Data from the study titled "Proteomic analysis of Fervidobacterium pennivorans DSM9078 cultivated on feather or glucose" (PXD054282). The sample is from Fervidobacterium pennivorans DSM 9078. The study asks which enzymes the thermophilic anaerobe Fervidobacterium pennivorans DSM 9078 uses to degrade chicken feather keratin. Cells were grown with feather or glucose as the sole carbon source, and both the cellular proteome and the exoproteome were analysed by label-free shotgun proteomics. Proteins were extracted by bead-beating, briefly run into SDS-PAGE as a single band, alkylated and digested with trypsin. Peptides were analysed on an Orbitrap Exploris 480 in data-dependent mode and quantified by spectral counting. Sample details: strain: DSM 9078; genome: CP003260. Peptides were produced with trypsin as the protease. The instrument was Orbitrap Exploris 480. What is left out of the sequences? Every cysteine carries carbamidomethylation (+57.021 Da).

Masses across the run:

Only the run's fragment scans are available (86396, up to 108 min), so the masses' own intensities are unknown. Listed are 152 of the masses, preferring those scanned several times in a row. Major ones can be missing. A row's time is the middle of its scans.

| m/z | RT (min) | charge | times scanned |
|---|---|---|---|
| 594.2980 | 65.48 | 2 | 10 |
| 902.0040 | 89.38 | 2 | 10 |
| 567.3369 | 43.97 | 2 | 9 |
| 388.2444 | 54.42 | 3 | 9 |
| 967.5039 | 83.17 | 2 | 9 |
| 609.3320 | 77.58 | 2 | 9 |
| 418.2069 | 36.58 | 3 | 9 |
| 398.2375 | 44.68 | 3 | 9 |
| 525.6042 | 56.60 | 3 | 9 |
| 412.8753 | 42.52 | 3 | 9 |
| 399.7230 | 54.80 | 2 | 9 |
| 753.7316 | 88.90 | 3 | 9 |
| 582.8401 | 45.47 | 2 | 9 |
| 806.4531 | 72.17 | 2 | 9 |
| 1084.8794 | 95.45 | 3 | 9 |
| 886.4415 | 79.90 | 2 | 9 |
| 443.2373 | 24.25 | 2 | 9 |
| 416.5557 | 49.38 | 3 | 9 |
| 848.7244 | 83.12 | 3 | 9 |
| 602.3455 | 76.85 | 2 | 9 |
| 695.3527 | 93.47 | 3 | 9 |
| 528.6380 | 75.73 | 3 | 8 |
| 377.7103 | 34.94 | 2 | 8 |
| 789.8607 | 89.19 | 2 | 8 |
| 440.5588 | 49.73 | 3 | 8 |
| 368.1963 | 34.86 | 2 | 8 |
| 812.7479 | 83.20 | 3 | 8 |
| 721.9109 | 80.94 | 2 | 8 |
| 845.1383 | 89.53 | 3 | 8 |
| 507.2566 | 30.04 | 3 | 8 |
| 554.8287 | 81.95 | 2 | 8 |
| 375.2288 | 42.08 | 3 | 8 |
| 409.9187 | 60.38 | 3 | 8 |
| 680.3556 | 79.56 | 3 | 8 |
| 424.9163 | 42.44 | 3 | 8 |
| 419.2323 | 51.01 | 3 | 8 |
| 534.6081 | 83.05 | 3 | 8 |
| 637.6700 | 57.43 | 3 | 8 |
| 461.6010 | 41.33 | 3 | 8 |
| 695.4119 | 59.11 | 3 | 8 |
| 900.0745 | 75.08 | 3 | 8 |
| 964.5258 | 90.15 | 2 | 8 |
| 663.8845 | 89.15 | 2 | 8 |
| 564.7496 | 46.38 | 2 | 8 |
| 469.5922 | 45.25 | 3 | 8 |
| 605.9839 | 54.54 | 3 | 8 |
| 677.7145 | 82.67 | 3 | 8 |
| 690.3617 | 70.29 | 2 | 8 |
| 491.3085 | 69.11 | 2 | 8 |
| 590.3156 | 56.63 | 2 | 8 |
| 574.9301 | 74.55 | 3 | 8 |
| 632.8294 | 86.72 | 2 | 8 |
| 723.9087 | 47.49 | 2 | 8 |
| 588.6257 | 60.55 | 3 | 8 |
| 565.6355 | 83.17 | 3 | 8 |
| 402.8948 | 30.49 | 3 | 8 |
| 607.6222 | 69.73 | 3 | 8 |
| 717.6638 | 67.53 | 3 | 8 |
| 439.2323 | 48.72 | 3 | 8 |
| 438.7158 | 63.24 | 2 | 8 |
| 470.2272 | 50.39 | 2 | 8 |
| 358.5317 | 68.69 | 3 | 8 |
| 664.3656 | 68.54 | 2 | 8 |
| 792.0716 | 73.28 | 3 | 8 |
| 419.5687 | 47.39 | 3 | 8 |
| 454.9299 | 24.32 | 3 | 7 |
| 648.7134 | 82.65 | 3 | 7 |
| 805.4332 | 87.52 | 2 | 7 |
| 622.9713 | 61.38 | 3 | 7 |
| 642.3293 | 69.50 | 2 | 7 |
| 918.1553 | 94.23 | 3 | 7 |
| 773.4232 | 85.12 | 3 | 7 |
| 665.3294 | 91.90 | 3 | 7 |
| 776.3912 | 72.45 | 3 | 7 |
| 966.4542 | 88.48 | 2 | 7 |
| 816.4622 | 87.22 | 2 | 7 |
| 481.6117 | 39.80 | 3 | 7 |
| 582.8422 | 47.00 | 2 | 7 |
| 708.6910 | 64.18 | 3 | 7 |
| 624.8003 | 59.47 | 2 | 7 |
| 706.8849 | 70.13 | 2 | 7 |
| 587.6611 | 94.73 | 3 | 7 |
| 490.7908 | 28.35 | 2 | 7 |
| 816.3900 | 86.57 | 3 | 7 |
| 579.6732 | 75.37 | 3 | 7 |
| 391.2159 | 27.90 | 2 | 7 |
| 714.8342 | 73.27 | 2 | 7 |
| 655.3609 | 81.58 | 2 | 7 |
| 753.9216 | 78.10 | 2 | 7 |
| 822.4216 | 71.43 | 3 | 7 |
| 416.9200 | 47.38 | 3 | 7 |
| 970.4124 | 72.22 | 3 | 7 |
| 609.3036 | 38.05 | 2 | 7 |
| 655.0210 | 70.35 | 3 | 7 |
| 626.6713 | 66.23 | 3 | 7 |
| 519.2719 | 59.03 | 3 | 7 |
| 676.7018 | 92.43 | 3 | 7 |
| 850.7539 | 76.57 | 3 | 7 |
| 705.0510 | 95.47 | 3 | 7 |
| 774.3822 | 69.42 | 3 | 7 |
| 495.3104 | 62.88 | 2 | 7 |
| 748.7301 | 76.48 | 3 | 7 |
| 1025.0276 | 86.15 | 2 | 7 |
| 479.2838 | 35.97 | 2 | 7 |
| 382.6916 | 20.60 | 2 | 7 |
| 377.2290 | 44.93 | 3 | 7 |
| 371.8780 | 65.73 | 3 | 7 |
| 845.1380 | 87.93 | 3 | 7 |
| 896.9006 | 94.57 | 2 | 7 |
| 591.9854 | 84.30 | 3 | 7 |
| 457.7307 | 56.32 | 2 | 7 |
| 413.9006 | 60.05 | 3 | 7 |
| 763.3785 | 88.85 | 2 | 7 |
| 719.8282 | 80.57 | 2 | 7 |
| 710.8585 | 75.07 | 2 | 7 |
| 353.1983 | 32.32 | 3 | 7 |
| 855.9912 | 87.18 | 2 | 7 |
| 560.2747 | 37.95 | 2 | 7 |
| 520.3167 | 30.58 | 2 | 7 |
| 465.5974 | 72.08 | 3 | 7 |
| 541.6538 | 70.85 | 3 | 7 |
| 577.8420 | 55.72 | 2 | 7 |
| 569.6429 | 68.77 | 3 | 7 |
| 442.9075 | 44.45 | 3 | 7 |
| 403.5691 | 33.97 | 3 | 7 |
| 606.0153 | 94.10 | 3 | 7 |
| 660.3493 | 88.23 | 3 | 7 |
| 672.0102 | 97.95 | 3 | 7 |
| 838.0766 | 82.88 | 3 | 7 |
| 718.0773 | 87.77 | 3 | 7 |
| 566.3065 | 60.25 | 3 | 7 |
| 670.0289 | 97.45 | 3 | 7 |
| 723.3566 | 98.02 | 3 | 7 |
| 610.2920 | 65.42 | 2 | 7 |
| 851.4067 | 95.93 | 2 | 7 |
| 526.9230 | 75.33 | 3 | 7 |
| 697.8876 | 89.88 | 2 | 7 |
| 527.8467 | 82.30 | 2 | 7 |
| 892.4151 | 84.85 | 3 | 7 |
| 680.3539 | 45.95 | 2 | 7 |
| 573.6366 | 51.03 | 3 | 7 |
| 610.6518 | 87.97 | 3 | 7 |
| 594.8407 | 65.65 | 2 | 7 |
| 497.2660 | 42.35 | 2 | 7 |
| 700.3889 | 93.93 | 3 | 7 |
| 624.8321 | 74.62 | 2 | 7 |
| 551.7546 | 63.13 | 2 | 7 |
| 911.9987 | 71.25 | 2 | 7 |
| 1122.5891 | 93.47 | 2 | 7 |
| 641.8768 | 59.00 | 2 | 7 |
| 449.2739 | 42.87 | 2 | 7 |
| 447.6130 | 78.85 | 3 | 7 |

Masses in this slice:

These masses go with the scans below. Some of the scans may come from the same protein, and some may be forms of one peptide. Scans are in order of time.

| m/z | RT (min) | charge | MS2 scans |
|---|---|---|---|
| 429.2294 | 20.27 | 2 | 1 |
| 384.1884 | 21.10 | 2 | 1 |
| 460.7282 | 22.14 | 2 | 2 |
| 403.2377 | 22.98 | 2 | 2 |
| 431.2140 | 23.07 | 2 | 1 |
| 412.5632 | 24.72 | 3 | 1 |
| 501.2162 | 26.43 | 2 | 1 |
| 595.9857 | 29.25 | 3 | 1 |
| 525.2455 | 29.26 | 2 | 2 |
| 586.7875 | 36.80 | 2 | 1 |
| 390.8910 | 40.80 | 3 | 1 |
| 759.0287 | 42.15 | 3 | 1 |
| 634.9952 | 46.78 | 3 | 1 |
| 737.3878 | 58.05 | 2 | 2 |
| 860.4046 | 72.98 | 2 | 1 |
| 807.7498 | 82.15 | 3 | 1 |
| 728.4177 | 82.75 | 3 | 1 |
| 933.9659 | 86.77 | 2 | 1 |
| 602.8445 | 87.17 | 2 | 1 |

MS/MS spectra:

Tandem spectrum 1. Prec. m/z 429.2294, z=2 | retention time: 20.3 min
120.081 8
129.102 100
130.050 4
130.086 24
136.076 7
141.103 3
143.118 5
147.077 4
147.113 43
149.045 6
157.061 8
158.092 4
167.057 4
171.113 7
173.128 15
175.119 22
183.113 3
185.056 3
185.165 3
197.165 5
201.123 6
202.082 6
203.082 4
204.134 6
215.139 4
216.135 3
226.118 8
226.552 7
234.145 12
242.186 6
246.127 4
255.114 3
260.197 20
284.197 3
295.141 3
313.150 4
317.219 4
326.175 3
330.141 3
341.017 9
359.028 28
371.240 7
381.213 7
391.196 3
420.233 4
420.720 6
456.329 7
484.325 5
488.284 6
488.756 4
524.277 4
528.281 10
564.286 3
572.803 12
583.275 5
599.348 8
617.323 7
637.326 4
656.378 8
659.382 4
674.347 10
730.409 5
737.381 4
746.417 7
Top hit: SNKFFSK - firm
Protein: Dihydroorotase-like cyclic amidohydrolase (Ferpe_0838, H9UBR1)
Peak identities:
- 120.081: imm(F)
- 129.102: y1-H2O
- 130.086: y1-NH3
- 147.113: y1
- 185.056: b2-NH3
- 202.082: b2
- 216.135: y2-H2O
- 234.145: y2
- 313.150: b3-NH3
- 381.213: y3
- 420.720: prec-NH3^2+
- 528.281: y4
- 656.378: y5

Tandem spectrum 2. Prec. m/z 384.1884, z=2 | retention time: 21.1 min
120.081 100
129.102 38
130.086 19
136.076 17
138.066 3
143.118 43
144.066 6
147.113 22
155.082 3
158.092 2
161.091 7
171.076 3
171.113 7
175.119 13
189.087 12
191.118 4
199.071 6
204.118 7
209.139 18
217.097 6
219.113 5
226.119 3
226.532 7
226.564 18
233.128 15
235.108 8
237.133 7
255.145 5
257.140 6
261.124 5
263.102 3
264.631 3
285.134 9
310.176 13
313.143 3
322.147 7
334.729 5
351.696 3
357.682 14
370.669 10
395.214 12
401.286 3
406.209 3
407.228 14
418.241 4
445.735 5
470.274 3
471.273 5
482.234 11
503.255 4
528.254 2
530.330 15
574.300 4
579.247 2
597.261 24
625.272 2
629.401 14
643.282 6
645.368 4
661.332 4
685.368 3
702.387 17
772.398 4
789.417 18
Top hit: GIDSYGR - good
Protein: Micrococcal nuclease-like nuclease (Ferpe_1997, H9UEV2)
Peak identities:
- 136.076: imm(Y)
- 143.118: a2
- 158.092: y1-NH3
- 171.113: b2
- 175.119: y1
- 482.234: y4
- 579.247: y5-H2O
- 597.261: y5
Probably mixed in: FDTSGNLRDK (3+), giving y1 147.113, b2 263.102, y3 418.241, y5 645.368, y6 702.387, y7 789.417

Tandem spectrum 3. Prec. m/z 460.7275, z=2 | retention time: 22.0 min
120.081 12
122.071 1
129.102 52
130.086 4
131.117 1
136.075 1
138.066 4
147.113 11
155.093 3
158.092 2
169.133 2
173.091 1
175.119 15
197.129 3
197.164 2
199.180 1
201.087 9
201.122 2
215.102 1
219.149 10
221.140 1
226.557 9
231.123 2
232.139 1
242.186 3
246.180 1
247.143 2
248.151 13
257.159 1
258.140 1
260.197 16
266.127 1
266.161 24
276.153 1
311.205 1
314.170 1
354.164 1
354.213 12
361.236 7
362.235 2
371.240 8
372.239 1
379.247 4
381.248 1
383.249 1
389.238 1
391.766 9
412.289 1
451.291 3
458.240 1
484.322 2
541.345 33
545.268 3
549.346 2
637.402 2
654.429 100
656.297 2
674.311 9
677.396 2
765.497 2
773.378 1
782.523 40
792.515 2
Top hit: FVESPEGR - good
Protein: Ribosomal RNA small subunit methyltransferase E (Ferpe_0411, H9UAK8)
Peak identities:
- 120.081: imm(F)
- 158.092: y1-NH3
- 175.119: y1
- 219.149: a2
- 232.139: y2
- 247.143: b2
- 458.240: y4
- 545.268: y5
- 656.297: y6-H2O
- 674.311: y6
- 773.378: y7

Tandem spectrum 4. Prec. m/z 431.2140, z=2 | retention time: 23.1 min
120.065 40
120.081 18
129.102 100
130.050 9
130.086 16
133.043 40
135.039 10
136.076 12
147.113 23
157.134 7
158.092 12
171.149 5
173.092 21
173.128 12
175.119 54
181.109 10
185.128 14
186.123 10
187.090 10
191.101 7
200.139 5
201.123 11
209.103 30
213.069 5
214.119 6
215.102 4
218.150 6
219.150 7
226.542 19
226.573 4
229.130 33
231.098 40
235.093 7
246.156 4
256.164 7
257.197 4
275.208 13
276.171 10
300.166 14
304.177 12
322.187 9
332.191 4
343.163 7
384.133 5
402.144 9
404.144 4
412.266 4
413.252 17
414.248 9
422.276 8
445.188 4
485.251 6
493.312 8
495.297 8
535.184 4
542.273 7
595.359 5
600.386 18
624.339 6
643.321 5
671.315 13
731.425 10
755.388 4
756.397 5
Top hit: EGEIIEAT - tentative
Protein: Ribosomal RNA small subunit methyltransferase E (Ferpe_0411, H9UAK8), if the peptide is right
Peak identities:
- 120.065: y1
- 173.092: y2-H2O
- 191.101: y2
- 542.273: b5
- 671.315: b6

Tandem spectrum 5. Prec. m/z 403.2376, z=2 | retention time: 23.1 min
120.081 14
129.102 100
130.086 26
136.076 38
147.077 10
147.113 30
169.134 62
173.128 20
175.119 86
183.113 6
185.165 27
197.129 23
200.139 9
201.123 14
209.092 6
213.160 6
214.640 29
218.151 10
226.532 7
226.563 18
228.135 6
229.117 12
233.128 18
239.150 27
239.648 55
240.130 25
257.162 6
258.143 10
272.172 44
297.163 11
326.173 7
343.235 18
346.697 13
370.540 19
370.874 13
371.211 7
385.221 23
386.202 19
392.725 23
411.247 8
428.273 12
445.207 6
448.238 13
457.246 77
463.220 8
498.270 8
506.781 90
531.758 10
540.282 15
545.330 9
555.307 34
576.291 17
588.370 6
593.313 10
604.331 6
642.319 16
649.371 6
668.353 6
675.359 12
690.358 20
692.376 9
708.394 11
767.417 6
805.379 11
Top hit: no peptide assigned

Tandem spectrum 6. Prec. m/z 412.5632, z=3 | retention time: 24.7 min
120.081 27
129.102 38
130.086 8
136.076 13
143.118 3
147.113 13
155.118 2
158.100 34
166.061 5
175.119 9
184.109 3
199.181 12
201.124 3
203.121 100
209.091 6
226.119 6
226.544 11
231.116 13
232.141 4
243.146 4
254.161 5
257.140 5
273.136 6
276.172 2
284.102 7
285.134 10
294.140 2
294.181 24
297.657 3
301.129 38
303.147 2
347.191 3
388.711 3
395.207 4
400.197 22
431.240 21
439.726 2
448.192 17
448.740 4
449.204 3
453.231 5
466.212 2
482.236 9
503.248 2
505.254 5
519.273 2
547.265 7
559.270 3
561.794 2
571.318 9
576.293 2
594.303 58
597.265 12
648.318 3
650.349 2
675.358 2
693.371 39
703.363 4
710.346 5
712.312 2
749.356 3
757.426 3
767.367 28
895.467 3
Compared with scan 2, this peptide measures about 468.31 Da heavier. The peaks in common include that scan's y1, y4 and y5.
Top hit: IINKGIDSYGR - firm
Protein: Micrococcal nuclease-like nuclease (Ferpe_1997, H9UEV2)
Peak identities:
- 136.076: imm(Y)
- 175.119: y1
- 199.181: a2
- 232.141: y2
- 395.207: y3
- 439.726: y8-NH3^2+
- 482.236: y4
- 505.254: y9^2+
- 561.794: y10^2+
- 597.265: y5
- 710.346: y6
- 749.356: y7-H2O
- 767.367: y7
- 895.467: y8

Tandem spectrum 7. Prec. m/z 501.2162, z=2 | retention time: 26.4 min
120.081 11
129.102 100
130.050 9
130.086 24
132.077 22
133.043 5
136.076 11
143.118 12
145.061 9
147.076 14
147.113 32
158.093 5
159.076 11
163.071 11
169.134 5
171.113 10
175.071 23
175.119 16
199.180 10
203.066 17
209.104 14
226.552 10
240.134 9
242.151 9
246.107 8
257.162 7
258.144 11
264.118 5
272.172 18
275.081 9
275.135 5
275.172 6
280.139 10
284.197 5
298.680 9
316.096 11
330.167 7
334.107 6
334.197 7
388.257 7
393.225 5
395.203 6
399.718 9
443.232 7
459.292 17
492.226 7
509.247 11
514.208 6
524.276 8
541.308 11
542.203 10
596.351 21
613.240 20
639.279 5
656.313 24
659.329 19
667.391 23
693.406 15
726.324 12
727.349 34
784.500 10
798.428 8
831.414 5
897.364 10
Top hit: NCAFNGYR - firm
Protein: Dihydroorotase-like cyclic amidohydrolase (Ferpe_0838, H9UBR1)
Peak identities:
- 120.081: imm(F)
- 133.043: imm(C(cam))
- 136.076: imm(Y)
- 158.093: y1-NH3
- 175.119: y1
- 275.081: b2
- 395.203: y3
- 509.247: y4
- 656.313: y5
- 727.349: y6

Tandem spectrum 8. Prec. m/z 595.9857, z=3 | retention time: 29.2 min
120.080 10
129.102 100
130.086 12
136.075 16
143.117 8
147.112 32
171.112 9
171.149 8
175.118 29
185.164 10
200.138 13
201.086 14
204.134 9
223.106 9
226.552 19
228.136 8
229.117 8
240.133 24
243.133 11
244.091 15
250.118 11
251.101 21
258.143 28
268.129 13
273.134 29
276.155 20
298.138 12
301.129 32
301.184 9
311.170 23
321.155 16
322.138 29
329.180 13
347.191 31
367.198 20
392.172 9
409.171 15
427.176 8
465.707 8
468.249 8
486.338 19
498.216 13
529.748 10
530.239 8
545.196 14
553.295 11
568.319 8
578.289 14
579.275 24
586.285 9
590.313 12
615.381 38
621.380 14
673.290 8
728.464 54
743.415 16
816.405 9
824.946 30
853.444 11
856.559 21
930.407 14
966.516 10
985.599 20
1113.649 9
Top hit: HYEDKQEKLELVVR - firm
Protein: Ribosomal RNA small subunit methyltransferase E (Ferpe_0411, H9UAK8)
Peak identities:
- 136.075: imm(Y)
- 175.118: y1
- 273.134: a2
- 301.129: b2
- 392.172: b6-H2O^2+
- 486.338: y4
- 529.748: b8^2+
- 545.196: b4
- 586.285: b9^2+
- 590.313: prec-NH3^3+
- 615.381: y5
- 621.380: y10^2+
- 673.290: b5
- 728.464: y6
- 743.415: y12^2+
- 824.946: y13^2+
- 856.559: y7
- 985.599: y8
- 1113.649: y9

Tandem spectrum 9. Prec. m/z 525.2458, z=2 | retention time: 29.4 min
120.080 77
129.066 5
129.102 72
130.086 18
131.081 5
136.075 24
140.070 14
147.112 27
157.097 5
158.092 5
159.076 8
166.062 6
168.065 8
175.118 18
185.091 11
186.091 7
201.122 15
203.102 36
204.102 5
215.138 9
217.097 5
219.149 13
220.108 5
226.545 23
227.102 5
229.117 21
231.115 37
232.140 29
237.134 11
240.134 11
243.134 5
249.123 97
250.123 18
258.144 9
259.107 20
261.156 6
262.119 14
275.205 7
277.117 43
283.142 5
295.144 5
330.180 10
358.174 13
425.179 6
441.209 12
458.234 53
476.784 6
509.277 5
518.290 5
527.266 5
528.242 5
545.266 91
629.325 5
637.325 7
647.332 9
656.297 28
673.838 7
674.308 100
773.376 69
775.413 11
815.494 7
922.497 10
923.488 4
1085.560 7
Relative to scan 3, this peptide measures about 129.04 Da heavier. The peaks in common include scan 3's y1, y2, y4, y5, y6 and y7.
Top hit: EFVESPEGR - firm
Protein: Ribosomal RNA small subunit methyltransferase E (Ferpe_0411, H9UAK8)
Peak identities:
- 120.080: imm(F)
- 157.097: internal SP-CO
- 158.092: y1-NH3
- 175.118: y1
- 185.091: internal SP
- 201.122: internal VE-CO
- 227.102: internal PE
- 229.117: internal VE
- 232.140: y2
- 249.123: a2
- 259.107: b2-H2O
- 277.117: b2
- 358.174: b3-H2O
- 441.209: y4-NH3
- 458.234: y4
- 528.242: y5-NH3
- 545.266: y5
- 656.297: y6-H2O
- 674.308: y6
- 773.376: y7

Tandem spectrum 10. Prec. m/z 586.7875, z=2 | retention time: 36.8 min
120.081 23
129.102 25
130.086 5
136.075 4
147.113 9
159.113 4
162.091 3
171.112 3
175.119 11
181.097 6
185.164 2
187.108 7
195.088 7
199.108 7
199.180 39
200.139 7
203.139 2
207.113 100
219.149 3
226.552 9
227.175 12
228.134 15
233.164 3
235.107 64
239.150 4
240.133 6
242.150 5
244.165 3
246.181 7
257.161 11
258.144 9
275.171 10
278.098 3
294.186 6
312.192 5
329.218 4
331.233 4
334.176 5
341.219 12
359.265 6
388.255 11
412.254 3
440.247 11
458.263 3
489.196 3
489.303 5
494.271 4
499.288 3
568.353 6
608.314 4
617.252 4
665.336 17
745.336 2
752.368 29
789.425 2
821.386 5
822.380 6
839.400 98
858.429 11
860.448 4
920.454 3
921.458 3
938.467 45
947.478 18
Top hit: SFVSSGNGYVR - firm
Protein: Micrococcal nuclease-like nuclease (Ferpe_1997, H9UEV2)
Peak identities:
- 120.081: imm(F)
- 136.075: imm(Y)
- 159.113: internal VS-CO
- 175.119: y1
- 187.108: internal VS
- 207.113: a2
- 235.107: b2
- 257.161: y2-NH3
- 334.176: b3
- 494.271: y4
- 608.314: y5
- 665.336: y6
- 752.368: y7
- 821.386: y8-H2O
- 822.380: y8-NH3
- 839.400: y8
- 920.454: y9-H2O
- 921.458: y9-H2O isotope
- 938.467: y9

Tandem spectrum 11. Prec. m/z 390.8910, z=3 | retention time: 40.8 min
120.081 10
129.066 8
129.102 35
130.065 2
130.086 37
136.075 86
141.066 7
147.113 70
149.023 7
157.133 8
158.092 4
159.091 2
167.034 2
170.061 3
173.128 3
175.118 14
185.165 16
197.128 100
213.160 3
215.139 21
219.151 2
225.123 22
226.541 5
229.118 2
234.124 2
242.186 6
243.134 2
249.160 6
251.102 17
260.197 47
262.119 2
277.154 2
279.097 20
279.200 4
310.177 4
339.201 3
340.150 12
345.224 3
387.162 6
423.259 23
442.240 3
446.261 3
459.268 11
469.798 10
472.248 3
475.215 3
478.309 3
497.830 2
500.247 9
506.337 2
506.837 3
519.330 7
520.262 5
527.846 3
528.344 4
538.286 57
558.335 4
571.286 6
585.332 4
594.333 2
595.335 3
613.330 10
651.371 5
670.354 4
Top hit: DRDILVNAVR - good
Protein: Dihydroorotase-like cyclic amidohydrolase (Ferpe_0838, H9UBR1)
Peak identities:
- 158.092: y1-NH3
- 175.118: y1
- 345.224: y3
- 387.162: b3
- 442.240: y4-NH3
- 459.268: y4
- 472.248: a4
- 500.247: b4
- 558.335: y5
- 585.332: a5
- 613.330: b5

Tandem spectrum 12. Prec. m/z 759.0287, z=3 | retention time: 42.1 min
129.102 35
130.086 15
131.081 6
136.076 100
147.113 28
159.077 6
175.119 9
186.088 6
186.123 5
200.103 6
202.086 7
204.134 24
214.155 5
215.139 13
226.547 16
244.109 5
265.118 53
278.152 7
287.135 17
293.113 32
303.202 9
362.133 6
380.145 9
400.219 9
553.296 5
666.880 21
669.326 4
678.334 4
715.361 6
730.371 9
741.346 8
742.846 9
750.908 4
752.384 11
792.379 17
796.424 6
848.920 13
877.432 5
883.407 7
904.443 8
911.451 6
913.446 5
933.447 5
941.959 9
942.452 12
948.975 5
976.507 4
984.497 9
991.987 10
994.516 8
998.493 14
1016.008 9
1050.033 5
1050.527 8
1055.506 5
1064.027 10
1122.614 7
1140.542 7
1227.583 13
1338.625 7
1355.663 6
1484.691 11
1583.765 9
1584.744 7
Top hit: YESAQIVEQSTQDKDSYVGK - firm
Protein: Micrococcal nuclease-like nuclease (Ferpe_1997, H9UEV2)
Peak identities:
- 129.102: y1-H2O
- 130.086: y1-NH3
- 131.081: internal SA-CO
- 136.076: imm(Y)
- 147.113: y1
- 159.077: internal SA
- 186.123: y2-H2O
- 200.103: internal AQ
- 204.134: y2
- 265.118: a2
- 287.135: internal SAQ
- 293.113: b2
- 303.202: y3
- 362.133: b3-H2O
- 380.145: b3
- 400.219: internal SAQI
- 553.296: y5
- 669.326: y12-H2O^2+
- 678.334: y12^2+
- 742.846: y13^2+
- 792.379: y14^2+
- 796.424: y7
- 848.920: y15^2+
- 904.443: y16-NH3^2+
- 911.451: y8
- 991.987: y18^2+
- 1140.542: y10
- 1227.583: y11
- 1338.625: y12-NH3
- 1355.663: y12
- 1484.691: y13
- 1583.765: y14

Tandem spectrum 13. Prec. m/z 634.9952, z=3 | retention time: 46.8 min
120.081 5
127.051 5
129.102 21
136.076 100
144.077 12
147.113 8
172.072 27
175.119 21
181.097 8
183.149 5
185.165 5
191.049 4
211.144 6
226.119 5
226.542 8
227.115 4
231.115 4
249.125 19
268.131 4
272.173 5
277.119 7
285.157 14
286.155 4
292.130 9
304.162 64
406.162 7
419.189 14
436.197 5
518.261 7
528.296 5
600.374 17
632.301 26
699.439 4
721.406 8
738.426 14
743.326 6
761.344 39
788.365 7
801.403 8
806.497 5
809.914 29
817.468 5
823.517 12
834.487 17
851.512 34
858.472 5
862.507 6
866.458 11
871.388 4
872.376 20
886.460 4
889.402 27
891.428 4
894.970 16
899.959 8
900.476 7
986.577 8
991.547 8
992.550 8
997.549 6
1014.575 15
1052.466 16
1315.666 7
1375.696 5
Top hit: NGLSRPLLYQENVDER - firm
Protein: Micrococcal nuclease-like nuclease (Ferpe_1997, H9UEV2)
Peak identities:
- 136.076: imm(Y)
- 144.077: a2
- 172.072: b2
- 175.119: y1
- 183.149: internal PL-CO
- 211.144: internal PL
- 268.131: b3-NH3
- 285.157: b3
- 286.155: y2-H2O
- 292.130: internal YQ
- 304.162: y2
- 419.189: y3
- 436.197: y7-H2O^2+
- 518.261: y4
- 632.301: y5
- 721.406: b7-NH3
- 738.426: b7
- 761.344: y6
- 801.403: y13-NH3^2+
- 809.914: y13^2+
- 823.517: a8
- 834.487: b8-NH3
- 851.512: b8
- 866.458: y14^2+
- 871.388: y7-H2O
- 872.376: y7-NH3
- 886.460: y15-NH3^2+
- 889.402: y7
- 894.970: y15^2+
- 986.577: a9
- 997.549: b9-NH3
- 1014.575: b9
- 1052.466: y8
- 1375.696: y11

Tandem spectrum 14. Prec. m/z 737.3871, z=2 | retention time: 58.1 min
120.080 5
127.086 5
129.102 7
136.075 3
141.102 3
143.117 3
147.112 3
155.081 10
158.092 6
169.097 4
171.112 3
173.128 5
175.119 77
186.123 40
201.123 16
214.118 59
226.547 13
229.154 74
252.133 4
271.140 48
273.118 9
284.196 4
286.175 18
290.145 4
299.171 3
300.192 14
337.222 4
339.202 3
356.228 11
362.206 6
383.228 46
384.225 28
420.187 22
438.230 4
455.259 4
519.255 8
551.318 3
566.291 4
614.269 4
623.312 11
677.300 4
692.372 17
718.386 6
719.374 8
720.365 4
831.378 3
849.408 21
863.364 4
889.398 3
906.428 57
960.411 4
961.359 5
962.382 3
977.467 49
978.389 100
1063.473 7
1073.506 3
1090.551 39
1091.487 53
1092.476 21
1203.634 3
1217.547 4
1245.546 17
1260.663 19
Top hit: NVGIIAGPEGGFSQK - firm
Protein: Ribosomal RNA small subunit methyltransferase E (Ferpe_0411, H9UAK8)
Peak identities:
- 120.080: imm(F)
- 129.102: y1-H2O
- 147.112: y1
- 186.123: a2
- 214.118: b2
- 271.140: b3
- 284.196: internal GII
- 339.202: internal IAGP
- 356.228: a4
- 362.206: y3
- 384.225: b4
- 420.187: internal GFSQ
- 551.318: b6-NH3
- 566.291: y5
- 623.312: y6
- 849.408: y8
- 889.398: y9-NH3
- 906.428: y9
- 977.467: y10
- 1090.551: y11
- 1203.634: y12
- 1260.663: y13

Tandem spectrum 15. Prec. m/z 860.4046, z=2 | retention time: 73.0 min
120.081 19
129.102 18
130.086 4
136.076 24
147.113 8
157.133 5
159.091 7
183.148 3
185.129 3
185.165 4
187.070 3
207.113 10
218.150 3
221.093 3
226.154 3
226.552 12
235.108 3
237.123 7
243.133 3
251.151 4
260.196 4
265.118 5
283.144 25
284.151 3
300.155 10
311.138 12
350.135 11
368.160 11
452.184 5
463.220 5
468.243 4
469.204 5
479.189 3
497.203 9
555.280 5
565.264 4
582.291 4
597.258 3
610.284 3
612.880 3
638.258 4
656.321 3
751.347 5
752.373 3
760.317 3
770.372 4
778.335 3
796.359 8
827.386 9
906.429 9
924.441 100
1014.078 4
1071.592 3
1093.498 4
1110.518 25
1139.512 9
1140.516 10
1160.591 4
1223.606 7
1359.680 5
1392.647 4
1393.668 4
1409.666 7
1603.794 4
Top hit: FYGELWPGNTSGTYK - firm
Protein: Micrococcal nuclease-like nuclease (Ferpe_1997, H9UEV2)
Peak identities:
- 120.081: imm(F)
- 129.102: y1-H2O
- 130.086: y1-NH3
- 136.076: imm(Y)
- 147.113: y1
- 159.091: imm(W)
- 187.070: internal GE
- 221.093: internal YG
- 237.123: internal TY-CO
- 243.133: internal EL
- 265.118: internal TY
- 283.144: a2
- 300.155: internal GEL
- 311.138: b2
- 350.135: internal YGE
- 368.160: b3
- 463.220: internal YGEL
- 468.243: y4
- 469.204: a4
- 479.189: b4-H2O
- 497.203: b4
- 555.280: y5
- 582.291: a5
- 610.284: b5
- 656.321: y6
- 770.372: y7
- 796.359: b6
- 827.386: y8
- 906.429: y9-H2O
- 924.441: y9
- 1093.498: y10-NH3
- 1110.518: y10
- 1223.606: y11
- 1409.666: y13

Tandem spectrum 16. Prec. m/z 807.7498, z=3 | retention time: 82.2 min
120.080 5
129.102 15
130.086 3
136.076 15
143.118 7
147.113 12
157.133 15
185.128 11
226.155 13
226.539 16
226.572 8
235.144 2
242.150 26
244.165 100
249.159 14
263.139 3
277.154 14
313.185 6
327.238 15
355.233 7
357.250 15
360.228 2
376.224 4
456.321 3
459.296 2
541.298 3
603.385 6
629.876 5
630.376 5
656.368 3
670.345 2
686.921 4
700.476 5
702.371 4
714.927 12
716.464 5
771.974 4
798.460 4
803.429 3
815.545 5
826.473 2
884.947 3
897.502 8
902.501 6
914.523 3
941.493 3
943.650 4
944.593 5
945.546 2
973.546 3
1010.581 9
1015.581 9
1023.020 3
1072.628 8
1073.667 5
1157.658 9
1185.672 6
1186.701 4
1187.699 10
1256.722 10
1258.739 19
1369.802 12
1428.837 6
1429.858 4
Top hit: YLVYLLNNTGEKFYPEESLK as its M+1 isotope - good
Protein: Micrococcal nuclease-like nuclease (Ferpe_1997, H9UEV2)
Peak identities:
- 120.080: imm(F)
- 129.102: y1-H2O
- 130.086: y1-NH3
- 136.076: imm(Y)
- 147.113: y1
- 249.159: a2
- 277.154: b2
- 376.224: b3
- 702.371: y6
- 884.947: y15^2+
- 941.493: y16^2+
- 1023.020: y17^2+

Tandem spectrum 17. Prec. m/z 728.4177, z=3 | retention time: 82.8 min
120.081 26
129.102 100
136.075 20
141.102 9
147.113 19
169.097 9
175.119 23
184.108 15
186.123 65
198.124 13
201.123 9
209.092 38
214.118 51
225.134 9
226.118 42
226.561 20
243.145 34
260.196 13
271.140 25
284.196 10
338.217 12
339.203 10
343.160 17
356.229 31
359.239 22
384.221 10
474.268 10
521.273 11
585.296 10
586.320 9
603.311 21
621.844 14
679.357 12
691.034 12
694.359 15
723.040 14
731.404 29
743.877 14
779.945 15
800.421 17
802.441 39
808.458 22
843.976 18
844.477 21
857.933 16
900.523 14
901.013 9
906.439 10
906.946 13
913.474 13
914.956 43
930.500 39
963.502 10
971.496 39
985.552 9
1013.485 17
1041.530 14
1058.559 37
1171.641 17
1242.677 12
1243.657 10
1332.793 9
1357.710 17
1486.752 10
Against scan 14, the neutral mass is about 709.47 Da heavier. Shared peaks include that scan's b2, b3, b4 and y1. Shifted by that mass: scan 14's y6 to 1332.793 (y12 here).
Top hit: NVGIIAGPEGGFSQKELLLLK - good
Protein: Ribosomal RNA small subunit methyltransferase E (Ferpe_0411, H9UAK8)
Peak identities:
- 120.081: imm(F)
- 129.102: y1-H2O
- 147.113: y1
- 186.123: a2
- 214.118: b2
- 226.118: internal AGP
- 243.145: a3
- 260.196: y2
- 271.140: b3
- 284.196: internal GII
- 339.203: internal IAGP
- 384.221: b4
- 779.945: y14^2+
- 808.458: y15^2+
- 843.976: y16^2+
- 844.477: y16^2+ isotope
- 900.523: y17^2+
- 1332.793: y12
Probably mixed in: NKLNDLEDALQQAKEDLAR (3+), giving y1 175.119, b3 356.229, y3 359.239, y4 474.268, b5 585.296, y5 603.311, y6 731.404, y7 802.441, y8 930.500, b9 1013.485, y9 1058.559, y10 1171.641, y11 1242.677, y12 1357.710, y13 1486.752

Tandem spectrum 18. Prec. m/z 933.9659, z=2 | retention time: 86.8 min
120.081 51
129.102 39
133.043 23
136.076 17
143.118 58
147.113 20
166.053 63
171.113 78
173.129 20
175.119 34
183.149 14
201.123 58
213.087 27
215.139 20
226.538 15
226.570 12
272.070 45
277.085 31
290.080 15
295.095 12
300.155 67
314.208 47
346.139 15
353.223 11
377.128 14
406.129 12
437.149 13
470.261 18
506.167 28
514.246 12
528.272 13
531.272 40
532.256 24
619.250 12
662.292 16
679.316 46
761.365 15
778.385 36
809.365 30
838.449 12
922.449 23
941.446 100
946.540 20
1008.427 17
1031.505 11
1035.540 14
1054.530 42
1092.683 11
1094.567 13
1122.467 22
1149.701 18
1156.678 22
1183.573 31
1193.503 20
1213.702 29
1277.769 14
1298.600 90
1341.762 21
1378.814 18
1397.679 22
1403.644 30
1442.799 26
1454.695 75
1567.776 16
Top hit: AVELGVDEIYVFNNER - firm
Protein: Ribosomal RNA small subunit methyltransferase E (Ferpe_0411, H9UAK8)
Peak identities:
- 120.081: imm(F)
- 136.076: imm(Y)
- 143.118: a2
- 171.113: b2
- 175.119: y1
- 300.155: b3
- 470.261: b5
- 662.292: y5-NH3
- 679.316: y5
- 761.365: y6-NH3
- 778.385: y6
- 941.446: y7
- 1054.530: y8
- 1183.573: y9
- 1298.600: y10
- 1397.679: y11
- 1454.695: y12
- 1567.776: y13

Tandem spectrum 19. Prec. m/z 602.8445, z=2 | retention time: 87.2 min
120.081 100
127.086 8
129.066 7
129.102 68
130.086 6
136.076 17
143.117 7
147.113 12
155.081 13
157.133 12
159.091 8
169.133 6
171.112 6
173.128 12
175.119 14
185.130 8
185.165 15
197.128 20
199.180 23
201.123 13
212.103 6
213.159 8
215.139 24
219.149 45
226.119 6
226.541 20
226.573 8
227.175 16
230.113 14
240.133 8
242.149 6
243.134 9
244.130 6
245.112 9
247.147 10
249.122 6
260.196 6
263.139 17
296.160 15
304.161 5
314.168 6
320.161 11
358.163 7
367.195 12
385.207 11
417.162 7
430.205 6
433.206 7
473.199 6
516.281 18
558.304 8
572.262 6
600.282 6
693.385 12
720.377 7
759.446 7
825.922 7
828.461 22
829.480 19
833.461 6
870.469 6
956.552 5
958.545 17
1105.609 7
Top hit: VFEDIELVLK - good
Protein: Dihydroorotase-like cyclic amidohydrolase (Ferpe_0838, H9UBR1)
Peak identities:
- 120.081: imm(F)
- 129.102: y1-H2O
- 130.086: y1-NH3
- 147.113: y1
- 219.149: a2
- 247.147: b2
- 260.196: y2
- 358.163: internal EDI
- 473.199: b4-H2O
- 958.545: y8
- 1105.609: y9

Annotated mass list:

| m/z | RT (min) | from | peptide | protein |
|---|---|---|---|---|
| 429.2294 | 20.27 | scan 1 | SNKFFSK | Dihydroorotase-like cyclic amidohydrolase (H9UBR1) |
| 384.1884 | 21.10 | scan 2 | GIDSYGR | Micrococcal nuclease-like nuclease (H9UEV2) |
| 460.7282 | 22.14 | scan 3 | FVESPEGR | Ribosomal RNA small subunit methyltransferase E (H9UAK8) |
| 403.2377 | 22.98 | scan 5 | no label | - |
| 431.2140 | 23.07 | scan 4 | EGEIIEAT (only a guess) | Ribosomal RNA small subunit methyltransferase E (H9UAK8), if the peptide is right |
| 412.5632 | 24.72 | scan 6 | IINKGIDSYGR | Micrococcal nuclease-like nuclease (H9UEV2) |
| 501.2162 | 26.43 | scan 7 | NCAFNGYR | Dihydroorotase-like cyclic amidohydrolase (H9UBR1) |
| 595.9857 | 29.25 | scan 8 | HYEDKQEKLELVVR | Ribosomal RNA small subunit methyltransferase E (H9UAK8) |
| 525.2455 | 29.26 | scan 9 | EFVESPEGR | Ribosomal RNA small subunit methyltransferase E (H9UAK8) |
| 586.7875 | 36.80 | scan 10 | SFVSSGNGYVR | Micrococcal nuclease-like nuclease (H9UEV2) |
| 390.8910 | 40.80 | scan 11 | DRDILVNAVR | Dihydroorotase-like cyclic amidohydrolase (H9UBR1) |
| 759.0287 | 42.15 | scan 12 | YESAQIVEQSTQDKDSYVGK | Micrococcal nuclease-like nuclease (H9UEV2) |
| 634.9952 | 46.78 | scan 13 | NGLSRPLLYQENVDER | Micrococcal nuclease-like nuclease (H9UEV2) |
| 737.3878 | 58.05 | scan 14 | NVGIIAGPEGGFSQK | Ribosomal RNA small subunit methyltransferase E (H9UAK8) |
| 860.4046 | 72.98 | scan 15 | FYGELWPGNTSGTYK | Micrococcal nuclease-like nuclease (H9UEV2) |
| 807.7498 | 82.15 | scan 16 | YLVYLLNNTGEKFYPEESLK as its M+1 isotope | Micrococcal nuclease-like nuclease (H9UEV2) |
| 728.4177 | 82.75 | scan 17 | NVGIIAGPEGGFSQKELLLLK | Ribosomal RNA small subunit methyltransferase E (H9UAK8) |
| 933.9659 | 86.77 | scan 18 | AVELGVDEIYVFNNER | Ribosomal RNA small subunit methyltransferase E (H9UAK8) |
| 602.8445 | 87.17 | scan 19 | VFEDIELVLK | Dihydroorotase-like cyclic amidohydrolase (H9UBR1) |

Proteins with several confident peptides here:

- Scans 1, 7, 11 and 19: 4 peptides of Dihydroorotase-like cyclic amidohydrolase (Ferpe_0838, H9UBR1). These scans cover residues 248-257, 298-307, 345-351 and 354-361 of its 384 residues.
- Scans 2, 6, 10, 12, 13, 15 and 16: 7 peptides of Micrococcal nuclease-like nuclease (Ferpe_1997, H9UEV2). These scans cover residues 302-359, 382-401 and 457-471 of its 484 residues.
- Scans 3, 8, 9, 14, 17 and 18: 6 peptides of Ribosomal RNA small subunit methyltransferase E (Ferpe_0411, H9UAK8). These scans cover residues 65-73, 93-108, 112-125 and 172-192 of its 225 residues. Scan 4 may belong here too.